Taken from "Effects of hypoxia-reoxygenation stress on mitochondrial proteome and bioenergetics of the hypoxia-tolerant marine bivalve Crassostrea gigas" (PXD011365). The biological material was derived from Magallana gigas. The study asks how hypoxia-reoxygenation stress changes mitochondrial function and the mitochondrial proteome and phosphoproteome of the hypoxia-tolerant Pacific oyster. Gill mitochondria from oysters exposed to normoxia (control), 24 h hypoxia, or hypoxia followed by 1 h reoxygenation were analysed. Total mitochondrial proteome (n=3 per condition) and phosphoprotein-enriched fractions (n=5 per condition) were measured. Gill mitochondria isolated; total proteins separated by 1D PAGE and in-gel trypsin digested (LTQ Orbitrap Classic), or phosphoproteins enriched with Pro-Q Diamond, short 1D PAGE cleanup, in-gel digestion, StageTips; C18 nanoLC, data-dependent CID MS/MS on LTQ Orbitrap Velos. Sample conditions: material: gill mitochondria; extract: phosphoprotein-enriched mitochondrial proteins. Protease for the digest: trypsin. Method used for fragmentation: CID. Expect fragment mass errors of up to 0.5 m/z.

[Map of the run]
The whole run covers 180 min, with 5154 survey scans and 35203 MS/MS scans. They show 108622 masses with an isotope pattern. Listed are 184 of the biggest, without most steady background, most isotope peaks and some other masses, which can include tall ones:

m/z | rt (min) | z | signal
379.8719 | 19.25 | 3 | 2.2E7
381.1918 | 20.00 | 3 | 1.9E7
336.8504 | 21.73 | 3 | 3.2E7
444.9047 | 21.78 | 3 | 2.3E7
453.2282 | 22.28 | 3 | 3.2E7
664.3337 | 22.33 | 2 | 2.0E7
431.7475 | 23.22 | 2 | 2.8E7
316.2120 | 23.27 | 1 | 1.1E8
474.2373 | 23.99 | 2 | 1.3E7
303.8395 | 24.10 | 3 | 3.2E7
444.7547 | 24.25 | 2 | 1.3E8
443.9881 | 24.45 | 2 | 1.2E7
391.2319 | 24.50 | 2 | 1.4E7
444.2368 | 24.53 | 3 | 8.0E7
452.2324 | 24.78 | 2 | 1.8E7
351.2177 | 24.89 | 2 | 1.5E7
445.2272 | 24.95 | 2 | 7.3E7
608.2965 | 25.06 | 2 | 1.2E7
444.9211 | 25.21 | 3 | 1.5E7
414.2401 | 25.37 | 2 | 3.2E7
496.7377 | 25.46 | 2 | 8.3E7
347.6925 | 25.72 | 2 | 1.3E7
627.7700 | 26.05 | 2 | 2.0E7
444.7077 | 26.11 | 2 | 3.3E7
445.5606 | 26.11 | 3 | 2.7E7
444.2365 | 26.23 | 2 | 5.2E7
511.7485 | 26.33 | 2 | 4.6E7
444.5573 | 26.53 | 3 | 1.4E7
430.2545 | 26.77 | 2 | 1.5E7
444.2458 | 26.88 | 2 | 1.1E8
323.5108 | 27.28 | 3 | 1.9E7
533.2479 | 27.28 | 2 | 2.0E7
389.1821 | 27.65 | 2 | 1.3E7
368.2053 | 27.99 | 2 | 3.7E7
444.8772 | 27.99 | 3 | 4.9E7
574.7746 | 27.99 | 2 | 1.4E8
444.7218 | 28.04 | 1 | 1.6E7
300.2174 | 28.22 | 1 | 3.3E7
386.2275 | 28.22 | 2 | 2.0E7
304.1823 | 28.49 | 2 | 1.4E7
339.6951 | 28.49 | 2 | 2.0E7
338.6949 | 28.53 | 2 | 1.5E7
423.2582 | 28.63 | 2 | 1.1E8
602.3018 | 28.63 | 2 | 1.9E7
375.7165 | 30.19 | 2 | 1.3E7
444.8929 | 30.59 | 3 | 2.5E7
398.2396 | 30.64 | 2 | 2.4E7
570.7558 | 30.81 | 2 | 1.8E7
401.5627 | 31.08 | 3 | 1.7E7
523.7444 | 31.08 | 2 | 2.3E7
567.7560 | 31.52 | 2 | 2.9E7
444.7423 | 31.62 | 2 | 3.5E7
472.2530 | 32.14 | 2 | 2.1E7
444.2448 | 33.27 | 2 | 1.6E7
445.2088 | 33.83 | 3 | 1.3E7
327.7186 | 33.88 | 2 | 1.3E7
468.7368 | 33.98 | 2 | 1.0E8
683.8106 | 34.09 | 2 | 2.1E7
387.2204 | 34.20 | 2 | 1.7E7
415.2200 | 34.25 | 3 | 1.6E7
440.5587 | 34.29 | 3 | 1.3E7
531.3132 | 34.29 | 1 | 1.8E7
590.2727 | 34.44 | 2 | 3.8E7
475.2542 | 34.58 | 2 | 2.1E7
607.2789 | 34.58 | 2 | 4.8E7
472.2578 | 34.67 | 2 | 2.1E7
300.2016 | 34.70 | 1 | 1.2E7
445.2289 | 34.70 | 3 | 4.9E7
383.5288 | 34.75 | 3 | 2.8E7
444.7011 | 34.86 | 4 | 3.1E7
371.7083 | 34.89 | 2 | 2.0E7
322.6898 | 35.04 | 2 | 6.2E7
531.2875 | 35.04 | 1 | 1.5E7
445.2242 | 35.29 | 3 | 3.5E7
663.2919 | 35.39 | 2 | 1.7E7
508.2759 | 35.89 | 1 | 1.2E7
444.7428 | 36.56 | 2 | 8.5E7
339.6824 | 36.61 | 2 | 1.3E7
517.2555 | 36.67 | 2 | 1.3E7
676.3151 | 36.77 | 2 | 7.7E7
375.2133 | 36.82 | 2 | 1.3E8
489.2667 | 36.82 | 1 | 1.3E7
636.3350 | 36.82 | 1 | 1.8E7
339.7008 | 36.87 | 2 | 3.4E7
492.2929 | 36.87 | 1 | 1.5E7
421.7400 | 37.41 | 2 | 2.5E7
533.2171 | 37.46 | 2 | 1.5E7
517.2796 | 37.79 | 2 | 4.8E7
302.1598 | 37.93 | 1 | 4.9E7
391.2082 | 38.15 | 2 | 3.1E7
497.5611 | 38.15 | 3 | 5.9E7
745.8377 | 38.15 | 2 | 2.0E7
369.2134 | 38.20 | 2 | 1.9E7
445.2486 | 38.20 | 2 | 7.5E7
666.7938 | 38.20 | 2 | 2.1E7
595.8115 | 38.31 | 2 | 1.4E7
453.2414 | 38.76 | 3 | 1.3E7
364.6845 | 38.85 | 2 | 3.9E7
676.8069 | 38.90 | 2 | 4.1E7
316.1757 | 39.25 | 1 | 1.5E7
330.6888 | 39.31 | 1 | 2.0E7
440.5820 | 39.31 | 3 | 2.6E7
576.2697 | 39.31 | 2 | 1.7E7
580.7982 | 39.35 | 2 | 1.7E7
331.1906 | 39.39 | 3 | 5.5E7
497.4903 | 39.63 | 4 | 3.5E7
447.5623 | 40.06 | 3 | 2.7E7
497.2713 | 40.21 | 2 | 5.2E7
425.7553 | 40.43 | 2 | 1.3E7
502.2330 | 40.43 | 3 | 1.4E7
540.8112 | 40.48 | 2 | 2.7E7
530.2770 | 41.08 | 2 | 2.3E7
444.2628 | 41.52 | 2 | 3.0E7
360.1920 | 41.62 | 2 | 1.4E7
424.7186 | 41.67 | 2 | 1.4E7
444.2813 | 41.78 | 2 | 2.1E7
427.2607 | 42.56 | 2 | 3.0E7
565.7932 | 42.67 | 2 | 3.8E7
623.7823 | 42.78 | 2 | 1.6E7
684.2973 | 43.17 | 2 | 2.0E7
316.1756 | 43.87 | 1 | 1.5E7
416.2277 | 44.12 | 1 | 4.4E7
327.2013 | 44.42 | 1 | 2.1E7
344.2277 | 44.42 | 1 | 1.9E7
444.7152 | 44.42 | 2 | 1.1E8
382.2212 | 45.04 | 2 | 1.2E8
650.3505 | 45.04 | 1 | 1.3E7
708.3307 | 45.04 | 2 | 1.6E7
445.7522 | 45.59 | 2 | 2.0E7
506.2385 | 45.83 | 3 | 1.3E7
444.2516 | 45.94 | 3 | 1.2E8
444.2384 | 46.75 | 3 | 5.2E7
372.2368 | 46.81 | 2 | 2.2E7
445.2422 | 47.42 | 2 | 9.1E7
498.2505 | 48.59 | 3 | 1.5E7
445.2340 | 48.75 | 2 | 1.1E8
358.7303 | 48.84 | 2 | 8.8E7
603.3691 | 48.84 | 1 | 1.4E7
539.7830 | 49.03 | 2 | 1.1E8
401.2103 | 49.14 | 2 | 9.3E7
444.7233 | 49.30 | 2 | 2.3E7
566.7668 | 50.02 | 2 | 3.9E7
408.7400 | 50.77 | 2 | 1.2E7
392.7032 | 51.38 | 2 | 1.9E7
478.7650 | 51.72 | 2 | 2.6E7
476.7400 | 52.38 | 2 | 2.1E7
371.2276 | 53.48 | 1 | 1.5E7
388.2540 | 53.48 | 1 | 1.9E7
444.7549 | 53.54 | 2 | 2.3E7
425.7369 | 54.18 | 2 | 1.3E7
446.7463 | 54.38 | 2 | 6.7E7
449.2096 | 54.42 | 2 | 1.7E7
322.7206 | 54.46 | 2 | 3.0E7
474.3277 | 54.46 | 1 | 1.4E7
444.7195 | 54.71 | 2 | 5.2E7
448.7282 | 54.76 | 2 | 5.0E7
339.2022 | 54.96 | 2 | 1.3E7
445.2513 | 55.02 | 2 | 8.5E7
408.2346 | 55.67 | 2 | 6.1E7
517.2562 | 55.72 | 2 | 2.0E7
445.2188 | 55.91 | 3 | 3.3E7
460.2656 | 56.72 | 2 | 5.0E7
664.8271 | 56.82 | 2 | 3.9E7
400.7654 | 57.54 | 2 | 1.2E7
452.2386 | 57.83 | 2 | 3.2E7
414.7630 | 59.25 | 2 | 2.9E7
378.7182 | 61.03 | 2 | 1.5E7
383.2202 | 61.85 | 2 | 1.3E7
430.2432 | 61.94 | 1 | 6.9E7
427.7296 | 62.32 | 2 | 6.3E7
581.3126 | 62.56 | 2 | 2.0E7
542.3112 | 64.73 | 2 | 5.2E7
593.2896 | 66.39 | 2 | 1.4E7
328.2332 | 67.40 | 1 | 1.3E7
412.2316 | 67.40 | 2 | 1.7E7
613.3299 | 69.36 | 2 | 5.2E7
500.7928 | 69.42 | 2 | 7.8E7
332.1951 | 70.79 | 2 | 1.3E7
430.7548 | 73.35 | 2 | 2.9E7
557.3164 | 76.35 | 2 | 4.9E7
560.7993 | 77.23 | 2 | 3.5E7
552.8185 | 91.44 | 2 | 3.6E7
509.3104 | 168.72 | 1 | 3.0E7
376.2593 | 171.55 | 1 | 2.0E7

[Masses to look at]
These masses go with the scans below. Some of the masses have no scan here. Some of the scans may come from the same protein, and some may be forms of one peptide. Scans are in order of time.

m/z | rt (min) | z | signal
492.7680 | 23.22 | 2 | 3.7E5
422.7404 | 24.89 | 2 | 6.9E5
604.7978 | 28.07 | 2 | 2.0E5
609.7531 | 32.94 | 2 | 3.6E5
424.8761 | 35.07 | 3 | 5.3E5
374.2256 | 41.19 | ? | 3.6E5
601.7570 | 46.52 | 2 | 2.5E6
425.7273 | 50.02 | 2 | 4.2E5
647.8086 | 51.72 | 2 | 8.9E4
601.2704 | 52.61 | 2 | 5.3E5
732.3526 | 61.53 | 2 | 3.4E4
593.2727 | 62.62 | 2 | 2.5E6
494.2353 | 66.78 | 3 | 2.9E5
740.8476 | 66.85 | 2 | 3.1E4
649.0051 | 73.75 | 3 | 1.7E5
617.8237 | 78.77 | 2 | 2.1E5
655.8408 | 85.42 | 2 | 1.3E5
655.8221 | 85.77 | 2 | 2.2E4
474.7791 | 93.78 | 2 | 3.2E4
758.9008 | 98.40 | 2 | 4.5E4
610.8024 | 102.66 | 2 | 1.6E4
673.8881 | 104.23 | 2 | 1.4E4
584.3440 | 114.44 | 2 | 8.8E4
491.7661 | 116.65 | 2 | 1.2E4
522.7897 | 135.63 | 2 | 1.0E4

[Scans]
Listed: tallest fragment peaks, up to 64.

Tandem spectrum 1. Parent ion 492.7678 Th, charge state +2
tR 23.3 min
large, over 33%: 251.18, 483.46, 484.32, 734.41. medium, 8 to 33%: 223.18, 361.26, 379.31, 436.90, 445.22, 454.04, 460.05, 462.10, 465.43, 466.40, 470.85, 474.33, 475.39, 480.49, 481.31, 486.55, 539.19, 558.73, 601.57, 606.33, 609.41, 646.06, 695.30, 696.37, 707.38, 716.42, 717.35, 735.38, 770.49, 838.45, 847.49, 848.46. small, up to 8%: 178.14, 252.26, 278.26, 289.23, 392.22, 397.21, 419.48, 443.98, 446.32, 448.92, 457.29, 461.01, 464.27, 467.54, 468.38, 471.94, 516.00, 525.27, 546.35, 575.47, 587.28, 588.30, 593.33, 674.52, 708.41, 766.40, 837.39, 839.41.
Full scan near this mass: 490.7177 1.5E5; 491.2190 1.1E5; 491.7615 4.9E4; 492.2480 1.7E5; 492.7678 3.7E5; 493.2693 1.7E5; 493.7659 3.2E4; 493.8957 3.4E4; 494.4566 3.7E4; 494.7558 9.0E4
Annotation: 223.18 a2+; 251.18 b2+; 278.26 y2+; 361.26 b3-H2O+; 379.31 b3+; 392.22 y3+; 483.46 precursor-H2O++; 575.47 b5-H2O+; 593.33 b5+; 606.33 y5+; 707.38 b6+; 708.41 b6+ isotope; 716.42 y6-H2O+; 717.35 y6-NH3+; 734.41 y6+; 735.38 y6+ isotope; 838.45 b7+; 839.41 b7+ isotope; 847.49 y7+; 848.46 y7+ isotope
Peptide candidates:
1) HLQTLNMK	99%
From: E3 ubiquitin-protein ligase LRSAM1 (A0A8W8LG22, Magallana gigas)

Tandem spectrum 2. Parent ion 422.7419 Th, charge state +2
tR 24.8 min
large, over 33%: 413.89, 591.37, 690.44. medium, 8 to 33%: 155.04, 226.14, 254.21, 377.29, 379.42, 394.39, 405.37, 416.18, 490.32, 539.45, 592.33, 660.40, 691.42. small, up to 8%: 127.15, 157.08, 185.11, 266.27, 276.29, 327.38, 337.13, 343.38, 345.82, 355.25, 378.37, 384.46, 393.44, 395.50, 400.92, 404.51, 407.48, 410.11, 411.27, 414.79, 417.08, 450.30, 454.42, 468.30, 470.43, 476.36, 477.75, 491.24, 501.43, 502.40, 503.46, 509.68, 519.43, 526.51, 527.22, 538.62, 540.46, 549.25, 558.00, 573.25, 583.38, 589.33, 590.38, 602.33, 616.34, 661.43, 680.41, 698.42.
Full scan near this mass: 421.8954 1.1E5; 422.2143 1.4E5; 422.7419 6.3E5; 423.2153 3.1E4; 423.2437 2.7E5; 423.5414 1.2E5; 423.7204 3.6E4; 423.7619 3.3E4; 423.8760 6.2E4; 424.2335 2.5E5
Annotation: 127.15 a2+; 155.04 b2+; 226.14 a3+; 254.21 b3+; 276.29 y2+; 355.25 b4+; 377.29 y3+; 378.37 y3+ isotope; 394.39 y7++; 413.89 precursor-H2O++; 450.30 b5-H2O+; 468.30 b5+; 490.32 y4+; 491.24 y4+ isotope; 591.37 y5+; 592.33 y5+ isotope; 680.41 b7-H2O+; 690.44 y6+; 691.42 y6+ isotope; 698.42 b7+
Peptide candidates:
1) GPVTITEK	99%
From: RNA (guanine-9-)-methyltransferase domain-containing protein 1 (CGI_10001835, K1PLQ2, Magallana gigas)

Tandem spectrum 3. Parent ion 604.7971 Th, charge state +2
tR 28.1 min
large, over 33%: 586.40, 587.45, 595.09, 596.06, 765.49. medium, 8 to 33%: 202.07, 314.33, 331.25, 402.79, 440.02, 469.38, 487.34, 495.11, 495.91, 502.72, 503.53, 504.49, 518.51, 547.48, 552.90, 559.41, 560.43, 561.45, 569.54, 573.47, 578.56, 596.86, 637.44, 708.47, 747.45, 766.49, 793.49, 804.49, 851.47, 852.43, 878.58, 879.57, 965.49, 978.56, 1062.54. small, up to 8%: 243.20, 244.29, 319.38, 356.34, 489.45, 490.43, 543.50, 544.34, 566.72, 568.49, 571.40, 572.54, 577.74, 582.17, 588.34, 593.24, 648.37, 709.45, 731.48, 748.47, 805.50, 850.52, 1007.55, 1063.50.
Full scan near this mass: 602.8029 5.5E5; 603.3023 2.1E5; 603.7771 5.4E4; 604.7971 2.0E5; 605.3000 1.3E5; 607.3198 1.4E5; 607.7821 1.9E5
Annotation: 202.07 b2+; 244.29 y2-H2O+; 314.33 b3-NH3+; 319.38 y3+; 331.25 b3+; 440.02 y8++; 504.49 y9++; 543.50 y5-H2O+; 544.34 y5-NH3+; 561.45 y5+ or y10++; 596.06 precursor-H2O++; 648.37 b6+; 708.47 y6+; 709.45 y6+ isotope; 747.45 y7-H2O+; 765.49 y7+; 766.49 y7+ isotope; 878.58 y8+; 879.57 y8+ isotope; 1007.55 y9+; 1062.54 b10+; 1063.50 b10+ isotope
Peptide candidates:
1) SNELGFNKGDK	90%
From: Src kinase-associated phosphoprotein 2 (A0A8W8JQR1, Magallana gigas)

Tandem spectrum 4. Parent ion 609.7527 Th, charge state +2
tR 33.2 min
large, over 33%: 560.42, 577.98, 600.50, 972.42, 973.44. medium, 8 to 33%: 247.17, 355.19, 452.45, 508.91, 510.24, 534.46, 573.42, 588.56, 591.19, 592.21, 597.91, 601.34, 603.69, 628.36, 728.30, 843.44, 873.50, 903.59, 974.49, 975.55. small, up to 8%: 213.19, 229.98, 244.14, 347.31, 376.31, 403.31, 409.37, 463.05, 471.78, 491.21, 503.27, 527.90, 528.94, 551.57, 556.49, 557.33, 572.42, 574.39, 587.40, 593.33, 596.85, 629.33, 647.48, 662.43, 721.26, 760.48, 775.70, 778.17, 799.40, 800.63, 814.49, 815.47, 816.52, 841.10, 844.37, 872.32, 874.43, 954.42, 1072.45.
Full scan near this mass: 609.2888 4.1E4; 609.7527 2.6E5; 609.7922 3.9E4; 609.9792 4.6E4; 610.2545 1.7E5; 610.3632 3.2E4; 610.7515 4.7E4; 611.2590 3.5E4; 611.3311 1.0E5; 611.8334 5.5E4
Annotation: 247.17 b2+; 347.31 y3+; 491.21 b4+; 510.24 y4+; 560.42 y9++; 600.50 precursor-H2O++; 728.30 y6+; 843.44 y7+; 872.32 b7+; 954.42 y8-H2O+; 972.42 y8+; 973.44 y8+ isotope; 1072.45 b9+
Peptide candidates:
1) VM(+15.99)EDSMYAEK	99%
From: Uncharacterized protein (A0A8W8M1D6, Magallana gigas)

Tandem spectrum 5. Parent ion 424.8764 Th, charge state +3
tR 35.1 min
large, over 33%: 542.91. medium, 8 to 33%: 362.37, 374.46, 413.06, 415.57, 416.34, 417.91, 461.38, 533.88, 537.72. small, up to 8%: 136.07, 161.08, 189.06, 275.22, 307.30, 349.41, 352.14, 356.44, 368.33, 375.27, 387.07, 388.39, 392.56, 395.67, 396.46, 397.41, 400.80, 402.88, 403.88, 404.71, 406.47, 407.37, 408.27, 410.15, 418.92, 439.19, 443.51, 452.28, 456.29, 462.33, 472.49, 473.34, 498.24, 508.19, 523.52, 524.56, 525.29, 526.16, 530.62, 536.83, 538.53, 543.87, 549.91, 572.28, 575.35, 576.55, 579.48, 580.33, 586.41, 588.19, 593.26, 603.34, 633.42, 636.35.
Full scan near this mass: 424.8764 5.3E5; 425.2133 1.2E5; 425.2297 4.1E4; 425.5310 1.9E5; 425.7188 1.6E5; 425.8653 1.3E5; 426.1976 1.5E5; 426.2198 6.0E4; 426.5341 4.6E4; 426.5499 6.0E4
Annotation: 161.08 a2+; 189.06 b2+; 352.14 b3+; 362.37 y10+++; 374.46 y7++; 417.91 y8++; 461.38 y9++; 526.16 b5+; 533.88 y10-H2O++; 542.91 y10++
Peptide candidates:
1) GMYSSPPIHGAR	40%
2) GEYSTFSGVRLG	10%
3) anything else	50%
The fragments do not clearly separate these candidates.

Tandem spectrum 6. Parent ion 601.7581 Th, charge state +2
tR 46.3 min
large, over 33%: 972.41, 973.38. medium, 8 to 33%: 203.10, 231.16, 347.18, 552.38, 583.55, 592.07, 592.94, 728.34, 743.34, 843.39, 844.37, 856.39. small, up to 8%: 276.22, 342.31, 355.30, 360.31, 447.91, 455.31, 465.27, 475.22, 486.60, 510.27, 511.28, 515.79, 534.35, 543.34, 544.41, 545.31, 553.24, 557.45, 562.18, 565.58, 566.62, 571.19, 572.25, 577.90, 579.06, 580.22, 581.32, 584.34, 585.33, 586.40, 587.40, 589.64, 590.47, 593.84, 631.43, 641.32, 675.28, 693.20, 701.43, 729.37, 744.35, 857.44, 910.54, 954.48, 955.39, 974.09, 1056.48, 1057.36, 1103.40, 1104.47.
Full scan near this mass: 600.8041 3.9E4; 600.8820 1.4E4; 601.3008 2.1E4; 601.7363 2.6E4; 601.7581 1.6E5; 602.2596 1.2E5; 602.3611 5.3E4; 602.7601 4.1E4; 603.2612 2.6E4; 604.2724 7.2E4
Relative to scan 4, this peptide measures about 15.99 Da lighter. The peaks in common include that scan's y3+, y4+, y6+, y7+ and y8+. Shifted by that mass, divided by the ion's charge: scan 4's b2+ to 231.16, b4+ to 475.22, b7+ to 856.39, b9+ to 1056.48, y9++ to 552.38.
Annotation: 203.10 a2+; 231.16 b2+; 276.22 y2+; 347.18 y3+; 360.31 b3+; 475.22 b4+; 510.27 y4+; 511.28 y4+ isotope; 552.38 y9++; 562.18 b5+; 592.94 precursor-H2O++; 641.32 y5+; 675.28 b6-H2O+; 693.20 b6+; 728.34 y6+; 729.37 y6+ isotope; 843.39 y7+; 844.37 y7+ isotope; 856.39 b7+; 857.44 b7+ isotope; 954.48 y8-H2O+; 972.41 y8+; 973.38 y8+ isotope; 1056.48 b9+; 1057.36 b9+ isotope; 1103.40 y9+; 1104.47 y9+ isotope
Peptide candidates:
1) VMEDSMYAEK	99%
From: Uncharacterized protein (A0A8W8M1D6, Magallana gigas)

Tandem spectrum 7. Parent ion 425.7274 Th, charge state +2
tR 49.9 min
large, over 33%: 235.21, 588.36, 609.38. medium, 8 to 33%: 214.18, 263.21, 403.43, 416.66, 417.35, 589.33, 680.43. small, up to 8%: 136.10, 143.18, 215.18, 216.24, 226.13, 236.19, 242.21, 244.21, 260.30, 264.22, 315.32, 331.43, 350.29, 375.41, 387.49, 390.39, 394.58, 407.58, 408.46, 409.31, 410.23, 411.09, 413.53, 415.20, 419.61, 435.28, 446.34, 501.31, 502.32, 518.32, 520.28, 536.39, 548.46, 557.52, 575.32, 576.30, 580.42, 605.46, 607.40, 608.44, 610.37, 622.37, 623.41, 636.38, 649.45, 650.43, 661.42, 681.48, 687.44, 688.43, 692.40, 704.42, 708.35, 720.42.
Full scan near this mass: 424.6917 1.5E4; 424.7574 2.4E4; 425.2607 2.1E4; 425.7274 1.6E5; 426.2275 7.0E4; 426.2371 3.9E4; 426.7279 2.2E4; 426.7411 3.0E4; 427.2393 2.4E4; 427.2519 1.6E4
Annotation: 235.21 a2+; 244.21 y2+; 263.21 b2+; 315.32 y3+; 416.66 precursor-H2O++; 501.31 y4+; 502.32 y4+ isotope; 536.39 b4+; 588.36 y5+; 607.40 b5+; 608.44 b5+ isotope; 687.44 y6+; 688.43 y6+ isotope
Peptide candidates:
1) YVSWAPK	99%
From: Dipeptidyl peptidase 4 (A0A8W8KRD3, Magallana gigas)

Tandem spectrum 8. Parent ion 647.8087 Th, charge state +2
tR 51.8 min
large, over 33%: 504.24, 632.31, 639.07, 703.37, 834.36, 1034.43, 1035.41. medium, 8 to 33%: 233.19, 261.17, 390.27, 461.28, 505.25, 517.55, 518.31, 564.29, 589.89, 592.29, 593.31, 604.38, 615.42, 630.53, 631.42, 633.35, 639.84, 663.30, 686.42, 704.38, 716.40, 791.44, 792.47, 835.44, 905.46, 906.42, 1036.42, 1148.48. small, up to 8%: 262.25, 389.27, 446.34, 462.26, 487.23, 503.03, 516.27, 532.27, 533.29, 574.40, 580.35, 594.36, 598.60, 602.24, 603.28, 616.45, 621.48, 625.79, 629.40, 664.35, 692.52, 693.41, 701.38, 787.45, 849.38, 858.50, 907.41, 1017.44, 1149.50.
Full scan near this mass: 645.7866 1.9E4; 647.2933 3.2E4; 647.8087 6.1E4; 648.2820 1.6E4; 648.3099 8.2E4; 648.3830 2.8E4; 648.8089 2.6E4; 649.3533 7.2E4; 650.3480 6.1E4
Annotation: 233.19 a2+; 261.17 y2+ or b2+; 389.27 y3+; 390.27 b3+; 461.28 b4+; 462.26 b4+ isotope; 487.23 y4-NH3+; 504.24 y4+; 505.25 y4+ isotope; 564.29 a5+; 592.29 b5+; 593.31 b5+ isotope; 632.31 y5+; 633.35 y5+ isotope; 639.07 precursor-H2O++; 663.30 b6+; 664.35 b6+ isotope; 686.42 y6-NH3+; 703.37 y6+; 704.38 y6+ isotope; 791.44 b7+; 792.47 b7+ isotope; 834.36 y7+; 835.44 y7+ isotope; 905.46 y8+; 906.42 b8+; 907.41 b8+ isotope; 1034.43 y9+; 1035.41 y9+ isotope; 1148.48 b10+; 1149.50 b10+ isotope
Peptide candidates:
1) FIEAMAQDQNK	99%
From: E3 ubiquitin-protein ligase LRSAM1 (A0A8W8LG22, Magallana gigas)

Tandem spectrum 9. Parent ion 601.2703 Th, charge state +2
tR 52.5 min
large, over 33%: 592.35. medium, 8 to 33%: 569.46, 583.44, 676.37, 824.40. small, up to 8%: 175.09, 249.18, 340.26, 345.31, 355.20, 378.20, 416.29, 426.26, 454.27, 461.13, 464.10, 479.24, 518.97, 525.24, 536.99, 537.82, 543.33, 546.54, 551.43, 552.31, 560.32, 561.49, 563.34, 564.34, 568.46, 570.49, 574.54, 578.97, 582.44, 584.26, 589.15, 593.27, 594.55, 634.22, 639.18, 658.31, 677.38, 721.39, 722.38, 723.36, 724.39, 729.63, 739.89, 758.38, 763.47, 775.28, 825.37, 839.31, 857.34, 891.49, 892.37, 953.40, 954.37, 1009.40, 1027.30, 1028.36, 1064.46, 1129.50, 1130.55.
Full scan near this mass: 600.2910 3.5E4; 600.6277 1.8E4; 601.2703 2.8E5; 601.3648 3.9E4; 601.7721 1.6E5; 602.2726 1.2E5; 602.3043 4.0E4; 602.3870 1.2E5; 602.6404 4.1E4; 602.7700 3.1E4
Annotation: 249.18 b2+; 345.31 y3+; 378.20 b3+; 416.29 y4+; 479.24 b4+; 563.34 y5+; 564.34 y5+ isotope; 592.35 precursor-H2O++; 723.36 y6+; 724.39 y6+ isotope; 824.40 y7+; 825.37 y7+ isotope; 839.31 b7-H2O+; 857.34 b7+; 953.40 y8+; 954.37 y8+ isotope; 1027.30 b9+; 1028.36 b9+ isotope
Peptide candidates:
1) M(+15.99)TETC(+57.02)FAGIR	99%
From: Uncharacterized protein (A0A8W8M1D6, Magallana gigas)

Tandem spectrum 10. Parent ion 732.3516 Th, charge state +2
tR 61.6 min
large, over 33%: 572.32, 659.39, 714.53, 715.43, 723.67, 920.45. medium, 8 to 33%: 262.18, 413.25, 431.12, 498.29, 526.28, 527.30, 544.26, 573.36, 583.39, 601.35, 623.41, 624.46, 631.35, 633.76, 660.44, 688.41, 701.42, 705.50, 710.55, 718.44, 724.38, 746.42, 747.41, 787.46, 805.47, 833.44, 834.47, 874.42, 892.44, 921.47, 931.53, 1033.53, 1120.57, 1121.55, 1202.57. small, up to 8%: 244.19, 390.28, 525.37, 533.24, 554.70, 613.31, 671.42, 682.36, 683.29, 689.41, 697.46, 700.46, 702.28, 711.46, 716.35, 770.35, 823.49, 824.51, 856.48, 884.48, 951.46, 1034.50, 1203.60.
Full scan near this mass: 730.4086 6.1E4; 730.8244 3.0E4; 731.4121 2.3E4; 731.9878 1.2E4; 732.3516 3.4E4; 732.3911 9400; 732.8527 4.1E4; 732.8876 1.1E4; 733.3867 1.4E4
Annotation: 244.19 y2-H2O+; 262.18 y2+; 413.25 b4-H2O+; 431.12 b4+; 526.28 b5-H2O+; 544.26 b5+; 572.32 y5+; 573.36 y5+ isotope; 613.31 b6-H2O+; 631.35 b6+; 659.39 y6+; 660.44 y6+ isotope; 700.46 b7-H2O+; 701.42 b7-NH3+; 718.44 b7+; 723.67 precursor-H2O++; 746.42 y7+; 747.41 y7+ isotope; 787.46 b8-H2O+; 805.47 b8+; 833.44 y8+; 834.47 y8+ isotope; 874.42 b9-H2O+; 892.44 b9+; 920.45 y9+; 921.47 y9+ isotope; 1033.53 y10+; 1034.50 y10+ isotope; 1120.57 y11+; 1121.55 y11+ isotope; 1202.57 b12+; 1203.60 b12+ isotope
Peptide candidates:
1) N(+0.98)DISISSSSPNVSR	95%
From: Na(+)/H(+) exchange regulatory cofactor NHE-RF1 (CGI_10018985, K1RDG2, Magallana gigas)

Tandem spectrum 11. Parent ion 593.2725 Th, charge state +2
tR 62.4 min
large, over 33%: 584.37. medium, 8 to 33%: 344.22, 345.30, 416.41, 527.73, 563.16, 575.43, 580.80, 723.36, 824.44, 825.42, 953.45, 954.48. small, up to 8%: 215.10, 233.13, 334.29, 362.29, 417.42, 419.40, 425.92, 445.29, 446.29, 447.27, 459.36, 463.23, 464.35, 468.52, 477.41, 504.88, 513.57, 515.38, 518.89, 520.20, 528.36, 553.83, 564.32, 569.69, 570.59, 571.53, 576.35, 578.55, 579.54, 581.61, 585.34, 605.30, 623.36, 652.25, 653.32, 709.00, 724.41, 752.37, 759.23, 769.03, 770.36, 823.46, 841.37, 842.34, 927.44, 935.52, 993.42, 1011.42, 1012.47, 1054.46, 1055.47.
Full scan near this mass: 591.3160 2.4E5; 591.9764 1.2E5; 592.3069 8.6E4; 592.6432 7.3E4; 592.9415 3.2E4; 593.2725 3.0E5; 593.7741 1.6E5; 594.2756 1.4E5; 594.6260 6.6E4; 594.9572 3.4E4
Against scan 9, the neutral mass is about 16.00 Da lighter. The peaks in common include scan 9's y3+, y4+, y6+, y7+ and y8+. Shifted by that mass: scan 9's b2+ to 233.13, b4+ to 463.23, b7+ to 841.37, b9+ to 1011.42.
Annotation: 215.10 b2-H2O+; 233.13 b2+; 344.22 b3-H2O+; 345.30 y3+; 416.41 y4+; 417.42 y4+ isotope; 445.29 b4-H2O+; 463.23 b4+; 464.35 b4+ isotope; 527.73 y9++; 584.37 precursor-H2O++; 605.30 b5-H2O+; 623.36 b5+; 723.36 y6+; 724.41 y6+ isotope; 752.37 b6-H2O+; 770.36 b6+; 824.44 y7+; 825.42 y7+ isotope; 841.37 b7+; 842.34 b7+ isotope; 935.52 y8-H2O+; 953.45 y8+; 954.48 y8+ isotope; 993.42 b9-H2O+; 1011.42 b9+; 1012.47 b9+ isotope; 1054.46 y9+; 1055.47 y9+ isotope
Peptide candidates:
1) MTETC(+57.02)FAGIR	99%
From: Uncharacterized protein (A0A8W8M1D6, Magallana gigas)

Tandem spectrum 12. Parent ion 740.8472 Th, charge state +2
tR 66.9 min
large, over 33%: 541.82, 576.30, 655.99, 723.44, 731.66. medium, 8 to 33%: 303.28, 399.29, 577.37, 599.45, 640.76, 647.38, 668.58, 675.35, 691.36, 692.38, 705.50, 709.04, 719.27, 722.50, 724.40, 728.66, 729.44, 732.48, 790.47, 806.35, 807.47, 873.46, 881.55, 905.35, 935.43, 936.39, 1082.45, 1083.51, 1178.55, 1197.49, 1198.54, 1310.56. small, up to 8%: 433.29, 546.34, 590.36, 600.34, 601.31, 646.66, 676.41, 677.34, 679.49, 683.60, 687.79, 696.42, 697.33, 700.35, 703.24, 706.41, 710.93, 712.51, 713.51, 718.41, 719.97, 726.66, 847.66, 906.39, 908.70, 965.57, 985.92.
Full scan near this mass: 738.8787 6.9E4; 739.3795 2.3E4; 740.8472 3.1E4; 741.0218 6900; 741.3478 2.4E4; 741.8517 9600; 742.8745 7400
Annotation: 303.28 y2+; 399.29 b4+; 541.82 y9++; 546.34 b5+; 576.30 y5+; 577.37 y5+ isotope; 599.45 y10++; 655.99 y11++; 675.35 b6+; 676.41 b6+ isotope; 691.36 y6+; 692.38 y6+ isotope; 696.42 y12-H2O++; 705.50 y12++; 731.66 precursor-H2O++; 790.47 b7+; 806.35 y7+; 807.47 y7+ isotope; 905.35 b8+; 906.39 b8+ isotope; 935.43 y8+; 936.39 y8+ isotope; 1082.45 y9+; 1083.51 y9+ isotope; 1178.55 b11+; 1197.49 y10+; 1198.54 y10+ isotope; 1310.56 y11+
Peptide candidates:
1) AVLDFEDDSGEKR	99%
From: Major vault protein (CGI_10024475, K1QQR1, Magallana gigas)

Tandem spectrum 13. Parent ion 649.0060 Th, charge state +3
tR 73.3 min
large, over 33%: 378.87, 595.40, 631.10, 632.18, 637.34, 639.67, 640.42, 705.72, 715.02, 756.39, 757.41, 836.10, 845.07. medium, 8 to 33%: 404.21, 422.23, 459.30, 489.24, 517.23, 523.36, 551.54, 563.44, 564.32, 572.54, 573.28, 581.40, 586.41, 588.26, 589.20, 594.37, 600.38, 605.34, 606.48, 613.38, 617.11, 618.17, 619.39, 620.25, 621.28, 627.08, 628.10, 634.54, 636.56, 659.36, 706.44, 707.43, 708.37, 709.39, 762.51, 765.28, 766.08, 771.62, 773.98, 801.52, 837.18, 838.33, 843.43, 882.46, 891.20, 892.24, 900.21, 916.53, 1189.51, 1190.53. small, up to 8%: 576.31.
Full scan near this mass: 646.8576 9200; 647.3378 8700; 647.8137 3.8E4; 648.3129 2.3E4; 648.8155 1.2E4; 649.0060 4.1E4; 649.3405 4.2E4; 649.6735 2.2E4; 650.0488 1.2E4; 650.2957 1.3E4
Annotation: 378.87 y8++; 404.21 b4+; 422.23 y9++; 459.30 y5+; 517.23 b5+; 523.36 b10++; 586.41 b12-H2O++; 588.26 y6+; 595.40 b12++; 606.48 y18+++; 659.36 y7+; 715.02 y15++; 756.39 y8+; 757.41 y8+ isotope; 771.62 y16++; 801.52 b8+; 843.43 y9+; 845.07 y17++; 916.53 b9+; 1189.51 b12+; 1190.53 b12+ isotope
Peptide candidates:
1) AGQFIGKVDEGSPAEAAGLK	99%
From: Na(+)/H(+) exchange regulatory cofactor NHE-RF1 (CGI_10018985, K1RDG2, Magallana gigas)

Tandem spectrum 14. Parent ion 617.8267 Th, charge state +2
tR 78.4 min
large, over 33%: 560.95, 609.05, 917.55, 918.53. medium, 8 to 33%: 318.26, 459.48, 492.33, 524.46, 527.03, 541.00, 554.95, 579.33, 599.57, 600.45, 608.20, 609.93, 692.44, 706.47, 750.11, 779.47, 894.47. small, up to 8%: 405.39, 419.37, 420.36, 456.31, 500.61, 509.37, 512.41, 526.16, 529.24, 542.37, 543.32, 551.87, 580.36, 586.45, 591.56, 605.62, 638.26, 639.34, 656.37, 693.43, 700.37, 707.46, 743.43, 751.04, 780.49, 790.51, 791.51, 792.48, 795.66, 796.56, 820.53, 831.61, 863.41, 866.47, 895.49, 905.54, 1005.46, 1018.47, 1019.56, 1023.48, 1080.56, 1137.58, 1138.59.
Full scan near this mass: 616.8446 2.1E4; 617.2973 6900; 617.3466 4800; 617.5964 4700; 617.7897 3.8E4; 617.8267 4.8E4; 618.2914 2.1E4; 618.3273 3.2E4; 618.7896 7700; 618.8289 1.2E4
Annotation: 318.26 b3+; 459.48 y8++; 529.24 b5+; 541.00 y9++; 608.20 b6-H2O+; 609.05 precursor-H2O++; 706.47 y6+; 707.46 y6+ isotope; 820.53 y7+; 917.55 y8+; 918.53 y8+ isotope; 1080.56 y9+; 1137.58 y10+; 1138.59 y10+ isotope
Peptide candidates:
1) PGYPNPTFTLK	99%
From: Dipeptidyl peptidase 4 (A0A8W8KRD3, Magallana gigas)

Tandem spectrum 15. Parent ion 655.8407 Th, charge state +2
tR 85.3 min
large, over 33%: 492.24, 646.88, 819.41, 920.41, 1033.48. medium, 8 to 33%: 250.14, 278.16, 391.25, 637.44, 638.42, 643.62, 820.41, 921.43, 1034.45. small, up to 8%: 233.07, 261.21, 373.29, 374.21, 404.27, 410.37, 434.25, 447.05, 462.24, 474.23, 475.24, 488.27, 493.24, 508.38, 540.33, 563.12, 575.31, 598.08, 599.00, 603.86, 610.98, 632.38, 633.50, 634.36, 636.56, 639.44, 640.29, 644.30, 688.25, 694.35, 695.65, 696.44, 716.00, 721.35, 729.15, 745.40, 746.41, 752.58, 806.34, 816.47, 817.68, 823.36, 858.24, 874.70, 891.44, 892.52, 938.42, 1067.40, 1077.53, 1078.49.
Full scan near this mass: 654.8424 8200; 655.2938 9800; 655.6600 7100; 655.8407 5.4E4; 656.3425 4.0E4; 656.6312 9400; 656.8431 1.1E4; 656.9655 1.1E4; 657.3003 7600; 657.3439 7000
Annotation: 250.14 a2+; 261.21 b2-NH3+; 278.16 b2+; 373.29 b3-H2O+; 374.21 b3-NH3+; 391.25 b3+; 474.23 b4-H2O+; 488.27 y4+; 492.24 b4+; 493.24 b4+ isotope; 634.36 y5-NH3+; 646.88 precursor-H2O++; 806.34 b7-NH3+; 819.41 y7+; 820.41 y7+ isotope; 823.36 b7+; 920.41 y8+; 921.43 y8+ isotope; 1033.48 y9+; 1034.45 y9+ isotope
Peptide candidates:
1) NYLTPAYELAR	99%
From: Src kinase-associated phosphoprotein 2 (A0A8W8JQR1, Magallana gigas)

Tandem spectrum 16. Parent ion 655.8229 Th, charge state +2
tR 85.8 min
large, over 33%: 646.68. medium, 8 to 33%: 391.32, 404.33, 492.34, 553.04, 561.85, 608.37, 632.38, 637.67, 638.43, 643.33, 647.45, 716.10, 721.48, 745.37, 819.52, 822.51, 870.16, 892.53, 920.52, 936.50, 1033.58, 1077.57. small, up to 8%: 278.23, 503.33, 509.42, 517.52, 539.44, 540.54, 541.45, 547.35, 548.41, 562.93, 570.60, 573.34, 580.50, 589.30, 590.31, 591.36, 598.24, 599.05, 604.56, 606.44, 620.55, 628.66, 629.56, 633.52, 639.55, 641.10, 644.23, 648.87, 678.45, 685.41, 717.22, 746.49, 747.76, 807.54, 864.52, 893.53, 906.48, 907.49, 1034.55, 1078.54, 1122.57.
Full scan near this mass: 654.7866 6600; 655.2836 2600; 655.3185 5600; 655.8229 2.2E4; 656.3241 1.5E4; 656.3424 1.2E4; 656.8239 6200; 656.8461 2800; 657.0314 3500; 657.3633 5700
Annotation: 553.04 y9-H2O++; 561.85 y9++; 573.34 b5-NH3+; 608.37 y5+; 646.68 precursor-H2O++; 685.41 b6-H2O+; 721.48 y6+; 822.51 y7+; 936.50 y8+; 1122.57 y9+
Peptide candidates:
1) STWNTINEFAK	80%
2) anything else	20%
From: DDHD domain-containing protein (A0A8W8ISE2, Magallana gigas), if the peptide is right

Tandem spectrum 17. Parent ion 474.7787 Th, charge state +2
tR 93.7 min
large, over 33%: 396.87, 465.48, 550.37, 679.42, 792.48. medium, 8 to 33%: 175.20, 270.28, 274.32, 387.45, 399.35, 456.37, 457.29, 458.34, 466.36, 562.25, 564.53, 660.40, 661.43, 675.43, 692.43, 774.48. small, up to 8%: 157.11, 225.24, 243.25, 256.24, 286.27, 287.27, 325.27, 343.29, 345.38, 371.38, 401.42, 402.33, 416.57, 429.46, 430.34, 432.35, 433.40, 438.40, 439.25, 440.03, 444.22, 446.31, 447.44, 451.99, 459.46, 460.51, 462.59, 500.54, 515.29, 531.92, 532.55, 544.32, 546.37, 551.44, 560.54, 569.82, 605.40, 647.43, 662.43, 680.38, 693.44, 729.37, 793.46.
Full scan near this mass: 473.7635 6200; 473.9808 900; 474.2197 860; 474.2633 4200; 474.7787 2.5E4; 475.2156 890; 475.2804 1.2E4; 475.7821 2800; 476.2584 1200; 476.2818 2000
Annotation: 175.20 y1+; 256.24 y2-H2O+; 270.28 b3+; 274.32 y2+; 387.45 y3+; 396.87 y6++; 399.35 b4+; 465.48 precursor-H2O++; 544.32 b5-H2O+; 550.37 y4+; 551.44 y4+ isotope; 562.25 b5+; 647.43 a6+; 661.43 y5-H2O+; 675.43 b6+; 679.42 y5+; 680.38 y5+ isotope; 774.48 b7+; 792.48 y6+; 793.46 y6+ isotope
Peptide candidates:
1) GVIEYLVR	99%
From: Chromo domain-containing protein (A0A8W8N0M4, Magallana gigas)

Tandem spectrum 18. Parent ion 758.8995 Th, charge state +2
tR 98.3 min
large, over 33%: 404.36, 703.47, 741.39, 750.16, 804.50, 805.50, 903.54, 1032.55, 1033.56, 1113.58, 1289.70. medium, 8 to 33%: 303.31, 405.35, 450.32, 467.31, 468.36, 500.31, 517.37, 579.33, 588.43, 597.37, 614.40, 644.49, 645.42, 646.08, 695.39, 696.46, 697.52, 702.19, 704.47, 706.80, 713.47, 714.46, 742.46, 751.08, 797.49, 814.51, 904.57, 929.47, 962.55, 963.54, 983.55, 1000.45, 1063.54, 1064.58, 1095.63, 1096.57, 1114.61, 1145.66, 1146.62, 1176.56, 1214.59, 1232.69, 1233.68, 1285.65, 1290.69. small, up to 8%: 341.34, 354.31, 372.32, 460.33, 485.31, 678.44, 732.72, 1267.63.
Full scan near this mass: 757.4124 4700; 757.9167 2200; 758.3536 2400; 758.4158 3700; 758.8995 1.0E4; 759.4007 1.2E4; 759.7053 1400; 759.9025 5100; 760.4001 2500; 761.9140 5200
Annotation: 303.31 y3+; 354.31 b4-H2O+; 372.32 b4+; 404.36 y4+; 405.35 y4+ isotope; 467.31 b5-H2O+; 485.31 b5+; 500.31 y5-NH3+; 517.37 y5+; 588.43 y6+; 597.37 b6-NH3+; 614.40 b6+; 645.42 y13++; 695.39 b7-H2O+; 696.46 b7-NH3+; 697.52 b7-NH3+ isotope; 702.19 y14++; 703.47 y7+; 704.47 y7+ isotope; 713.47 b7+; 714.46 b7+ isotope; 750.16 precursor-H2O++; 797.49 b8-NH3+; 804.50 y8+; 805.50 y8+ isotope; 814.51 b8+; 903.54 y9+; 904.57 y9+ isotope; 929.47 b9+; 983.55 b10-NH3+; 1000.45 b10+; 1032.55 y10+; 1033.56 y10+ isotope; 1095.63 b11-H2O+; 1096.57 b11-NH3+; 1113.58 b11+; 1114.61 b11+ isotope; 1145.66 y11+; 1146.62 y11+ isotope; 1214.59 b12+; 1232.69 y12+; 1233.68 y12+ isotope; 1267.63 b13-H2O+; 1285.65 b13+; 1289.70 y13+; 1290.69 y13+ isotope
Peptide candidates:
1) NLGSLEVTDAITAGR	99%
From: Dipeptidyl peptidase 4 (A0A8W8KRD3, Magallana gigas)

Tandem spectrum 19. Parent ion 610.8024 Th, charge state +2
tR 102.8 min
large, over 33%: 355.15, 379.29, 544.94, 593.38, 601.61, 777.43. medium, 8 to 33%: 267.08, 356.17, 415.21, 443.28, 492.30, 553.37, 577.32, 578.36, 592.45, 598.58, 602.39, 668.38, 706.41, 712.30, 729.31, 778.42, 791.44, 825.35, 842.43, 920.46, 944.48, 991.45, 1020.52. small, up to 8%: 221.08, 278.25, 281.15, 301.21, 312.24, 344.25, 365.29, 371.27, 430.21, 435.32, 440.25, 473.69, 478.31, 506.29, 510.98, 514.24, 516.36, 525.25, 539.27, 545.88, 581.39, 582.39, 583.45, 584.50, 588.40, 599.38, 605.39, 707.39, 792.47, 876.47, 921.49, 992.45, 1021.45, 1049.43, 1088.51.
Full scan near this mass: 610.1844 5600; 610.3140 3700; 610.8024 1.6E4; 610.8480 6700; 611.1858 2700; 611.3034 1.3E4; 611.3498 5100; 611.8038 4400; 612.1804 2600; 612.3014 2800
Annotation: 278.25 y2+; 301.21 b3+; 379.29 y3+; 430.21 b4+; 492.30 y4+; 525.25 y8++; 544.94 y9-H2O++; 588.40 y5-NH3+; 601.61 precursor-H2O++; 605.39 y5+; 712.30 b6-NH3+; 729.31 b6+; 791.44 y6+; 792.47 y6+ isotope; 825.35 b7-NH3+; 842.43 b7+; 920.46 y7+; 921.49 y7+ isotope; 1088.51 y9-H2O+
Peptide candidates:
1) NGEEWLITMK	99%
From: Major vault protein (CGI_10024475, K1QQR1, Magallana gigas)

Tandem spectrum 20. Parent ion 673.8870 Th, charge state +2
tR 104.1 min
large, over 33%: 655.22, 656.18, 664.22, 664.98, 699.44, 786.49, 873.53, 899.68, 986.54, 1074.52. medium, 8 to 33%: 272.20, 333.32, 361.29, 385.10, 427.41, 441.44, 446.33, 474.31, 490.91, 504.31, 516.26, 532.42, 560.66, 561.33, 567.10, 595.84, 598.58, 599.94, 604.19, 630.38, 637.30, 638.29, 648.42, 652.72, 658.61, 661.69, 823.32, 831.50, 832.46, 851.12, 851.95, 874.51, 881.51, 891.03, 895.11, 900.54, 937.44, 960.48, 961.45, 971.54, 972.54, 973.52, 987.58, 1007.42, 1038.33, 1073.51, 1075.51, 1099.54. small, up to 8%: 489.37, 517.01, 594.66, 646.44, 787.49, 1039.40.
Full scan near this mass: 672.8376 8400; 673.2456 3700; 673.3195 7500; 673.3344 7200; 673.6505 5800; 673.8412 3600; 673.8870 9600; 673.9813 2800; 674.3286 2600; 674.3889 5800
Annotation: 361.29 b4+; 446.33 a5+; 474.31 b5+; 489.37 y4+; 561.33 b6+; 595.84 y11++; 630.38 b7-H2O+; 648.42 b7+; 664.98 precursor-H2O++; 699.44 y6+; 786.49 y7+; 787.49 y7+ isotope; 873.53 y8+; 874.51 y8+ isotope; 971.54 b10+; 986.54 y9+; 987.58 y9+ isotope; 1099.54 b11+
Peptide candidates:
1) GVGFISSPLLQTK	99%
From: Sulfatase N-terminal domain-containing protein (A0A8W8NE92, Magallana gigas)

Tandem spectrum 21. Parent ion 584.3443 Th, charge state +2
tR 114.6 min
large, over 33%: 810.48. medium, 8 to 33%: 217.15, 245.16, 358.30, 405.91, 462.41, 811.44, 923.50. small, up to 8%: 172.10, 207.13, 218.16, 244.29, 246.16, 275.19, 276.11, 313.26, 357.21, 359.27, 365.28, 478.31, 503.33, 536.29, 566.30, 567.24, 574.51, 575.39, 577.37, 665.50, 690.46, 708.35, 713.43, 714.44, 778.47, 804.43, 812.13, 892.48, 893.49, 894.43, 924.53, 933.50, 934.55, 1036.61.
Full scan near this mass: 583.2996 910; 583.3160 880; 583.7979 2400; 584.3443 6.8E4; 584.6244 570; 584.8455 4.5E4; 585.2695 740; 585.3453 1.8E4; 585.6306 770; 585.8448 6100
Annotation: 217.15 a2+; 245.16 b2+; 275.19 y2+; 358.30 b3+; 359.27 b3+ isotope; 405.91 y7++; 462.41 y8++; 503.33 y4+; 575.39 precursor-H2O++; 713.43 y6+; 714.44 y6+ isotope; 778.47 b7+; 810.48 y7+; 811.44 y7+ isotope; 893.49 b8+; 894.43 b8+ isotope; 923.50 y8+; 924.53 y8+ isotope
Peptide candidates:
1) MLLPPILDQK	99%
From: Dipeptidyl peptidase 4 (A0A8W8KRD3, Magallana gigas)

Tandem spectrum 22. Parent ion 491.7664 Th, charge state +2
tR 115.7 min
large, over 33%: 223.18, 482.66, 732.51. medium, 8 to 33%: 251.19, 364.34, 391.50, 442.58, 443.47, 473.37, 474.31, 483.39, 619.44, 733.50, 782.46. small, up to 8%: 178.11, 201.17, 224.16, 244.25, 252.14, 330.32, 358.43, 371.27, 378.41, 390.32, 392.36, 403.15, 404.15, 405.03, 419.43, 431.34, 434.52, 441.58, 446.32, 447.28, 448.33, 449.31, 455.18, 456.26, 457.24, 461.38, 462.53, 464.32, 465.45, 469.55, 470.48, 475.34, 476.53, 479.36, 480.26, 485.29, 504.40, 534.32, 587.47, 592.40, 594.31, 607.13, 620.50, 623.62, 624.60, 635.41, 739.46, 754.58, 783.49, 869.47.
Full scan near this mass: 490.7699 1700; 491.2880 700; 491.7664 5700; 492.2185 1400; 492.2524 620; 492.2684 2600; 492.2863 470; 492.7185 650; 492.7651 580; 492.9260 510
Annotation: 223.18 a2+; 244.25 y2+; 251.19 b2+; 364.34 b3+; 391.50 y3+; 392.36 y3+ isotope; 461.38 b4-H2O+; 479.36 b4+; 480.26 b4+ isotope; 482.66 precursor-H2O++; 504.40 y4+; 592.40 b5+; 619.44 y5+; 620.50 y5+ isotope; 732.51 y6+; 733.50 y6+ isotope; 739.46 b6+
Peptide candidates:
1) SYLDLFPK	99%
From: RNA (guanine-9-)-methyltransferase domain-containing protein 1 (CGI_10001835, K1PLQ2, Magallana gigas)

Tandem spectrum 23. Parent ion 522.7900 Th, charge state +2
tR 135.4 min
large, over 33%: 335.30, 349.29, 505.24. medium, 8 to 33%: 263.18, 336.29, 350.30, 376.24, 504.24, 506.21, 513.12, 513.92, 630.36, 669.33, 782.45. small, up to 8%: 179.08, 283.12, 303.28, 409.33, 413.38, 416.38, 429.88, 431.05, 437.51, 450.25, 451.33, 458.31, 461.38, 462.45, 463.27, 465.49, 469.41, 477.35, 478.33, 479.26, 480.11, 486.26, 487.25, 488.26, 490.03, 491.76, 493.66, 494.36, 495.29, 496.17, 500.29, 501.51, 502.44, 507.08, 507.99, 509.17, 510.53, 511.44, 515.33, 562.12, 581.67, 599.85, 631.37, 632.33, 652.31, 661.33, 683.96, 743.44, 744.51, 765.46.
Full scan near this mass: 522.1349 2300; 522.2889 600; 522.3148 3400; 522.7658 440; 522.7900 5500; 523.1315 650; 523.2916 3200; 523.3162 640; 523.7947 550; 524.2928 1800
Annotation: none
Peptide candidates: unknown

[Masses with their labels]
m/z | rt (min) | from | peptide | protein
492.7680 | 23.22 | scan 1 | HLQTLNMK | E3 ubiquitin-protein ligase LRSAM1 (A0A8W8LG22)
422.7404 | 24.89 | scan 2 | GPVTITEK | RNA (guanine-9-)-methyltransferase domain-containing protein 1 (K1PLQ2)
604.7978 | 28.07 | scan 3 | SNELGFNKGDK | Src kinase-associated phosphoprotein 2 (A0A8W8JQR1)
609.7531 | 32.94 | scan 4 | VM(+15.99)EDSMYAEK | Uncharacterized protein (A0A8W8M1D6)
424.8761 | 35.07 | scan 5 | GMYSSPPIHGAR (only a guess) | -
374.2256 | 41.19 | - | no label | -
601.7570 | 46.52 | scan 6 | VMEDSMYAEK | Uncharacterized protein (A0A8W8M1D6)
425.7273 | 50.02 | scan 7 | YVSWAPK | Dipeptidyl peptidase 4 (A0A8W8KRD3)
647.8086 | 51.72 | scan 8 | FIEAMAQDQNK | E3 ubiquitin-protein ligase LRSAM1 (A0A8W8LG22)
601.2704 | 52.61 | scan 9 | M(+15.99)TETC(+57.02)FAGIR | Uncharacterized protein (A0A8W8M1D6)
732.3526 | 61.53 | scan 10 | N(+0.98)DISISSSSPNVSR | Na(+)/H(+) exchange regulatory cofactor NHE-RF1 (K1RDG2)
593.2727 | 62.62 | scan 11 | MTETC(+57.02)FAGIR | Uncharacterized protein (A0A8W8M1D6)
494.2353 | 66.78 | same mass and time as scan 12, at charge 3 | AVLDFEDDSGEKR | Major vault protein (K1QQR1)
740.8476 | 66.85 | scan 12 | AVLDFEDDSGEKR | Major vault protein (K1QQR1)
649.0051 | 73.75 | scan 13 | AGQFIGKVDEGSPAEAAGLK | Na(+)/H(+) exchange regulatory cofactor NHE-RF1 (K1RDG2)
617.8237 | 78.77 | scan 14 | PGYPNPTFTLK | Dipeptidyl peptidase 4 (A0A8W8KRD3)
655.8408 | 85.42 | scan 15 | NYLTPAYELAR | Src kinase-associated phosphoprotein 2 (A0A8W8JQR1)
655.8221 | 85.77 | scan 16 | STWNTINEFAK (uncertain) | DDHD domain-containing protein (A0A8W8ISE2), if the peptide is right
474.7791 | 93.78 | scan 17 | GVIEYLVR | Chromo domain-containing protein (A0A8W8N0M4)
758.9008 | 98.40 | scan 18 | NLGSLEVTDAITAGR | Dipeptidyl peptidase 4 (A0A8W8KRD3)
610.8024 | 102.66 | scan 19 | NGEEWLITMK | Major vault protein (K1QQR1)
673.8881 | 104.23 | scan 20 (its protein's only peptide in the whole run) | GVGFISSPLLQTK | Sulfatase N-terminal domain-containing protein (A0A8W8NE92) (rests on one peptide)
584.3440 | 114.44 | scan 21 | MLLPPILDQK | Dipeptidyl peptidase 4 (A0A8W8KRD3)
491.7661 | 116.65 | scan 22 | SYLDLFPK | RNA (guanine-9-)-methyltransferase domain-containing protein 1 (K1PLQ2)
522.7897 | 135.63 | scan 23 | no label | -

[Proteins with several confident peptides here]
- Scans 1 and 8: 2 peptides of E3 ubiquitin-protein ligase LRSAM1 (A0A8W8LG22, Magallana gigas). These scans cover residues 185-192 and 351-361 of its 814 residues.
- Scans 2 and 22: 2 peptides of RNA (guanine-9-)-methyltransferase domain-containing protein 1 (CGI_10001835, K1PLQ2, Magallana gigas). These scans cover residues 250-265 of its 381 residues.
- Scans 3 and 15: 2 peptides of Src kinase-associated phosphoprotein 2 (A0A8W8JQR1, Magallana gigas). These scans cover residues 383-393 and 421-431 of its 431 residues.
- Scans 4, 6, 9 and 11: 2 peptides of Uncharacterized protein (A0A8W8M1D6, Magallana gigas). These scans cover residues 412-421 and 426-435 of its 603 residues.
- Scans 7, 14, 18 and 21: 4 peptides of Dipeptidyl peptidase 4 (A0A8W8KRD3, Magallana gigas). These scans cover residues 173-179, 281-291, 554-563 and 625-639 of its 813 residues.
- Scans 10 and 13: 2 peptides of Na(+)/H(+) exchange regulatory cofactor NHE-RF1 (CGI_10018985, K1RDG2, Magallana gigas). These scans cover residues 31-50 and 302-315 of its 413 residues.
- Scans 12 and 19: 2 peptides of Major vault protein (CGI_10024475, K1QQR1, Magallana gigas). These scans cover residues 127-139 and 247-256 of its 857 residues.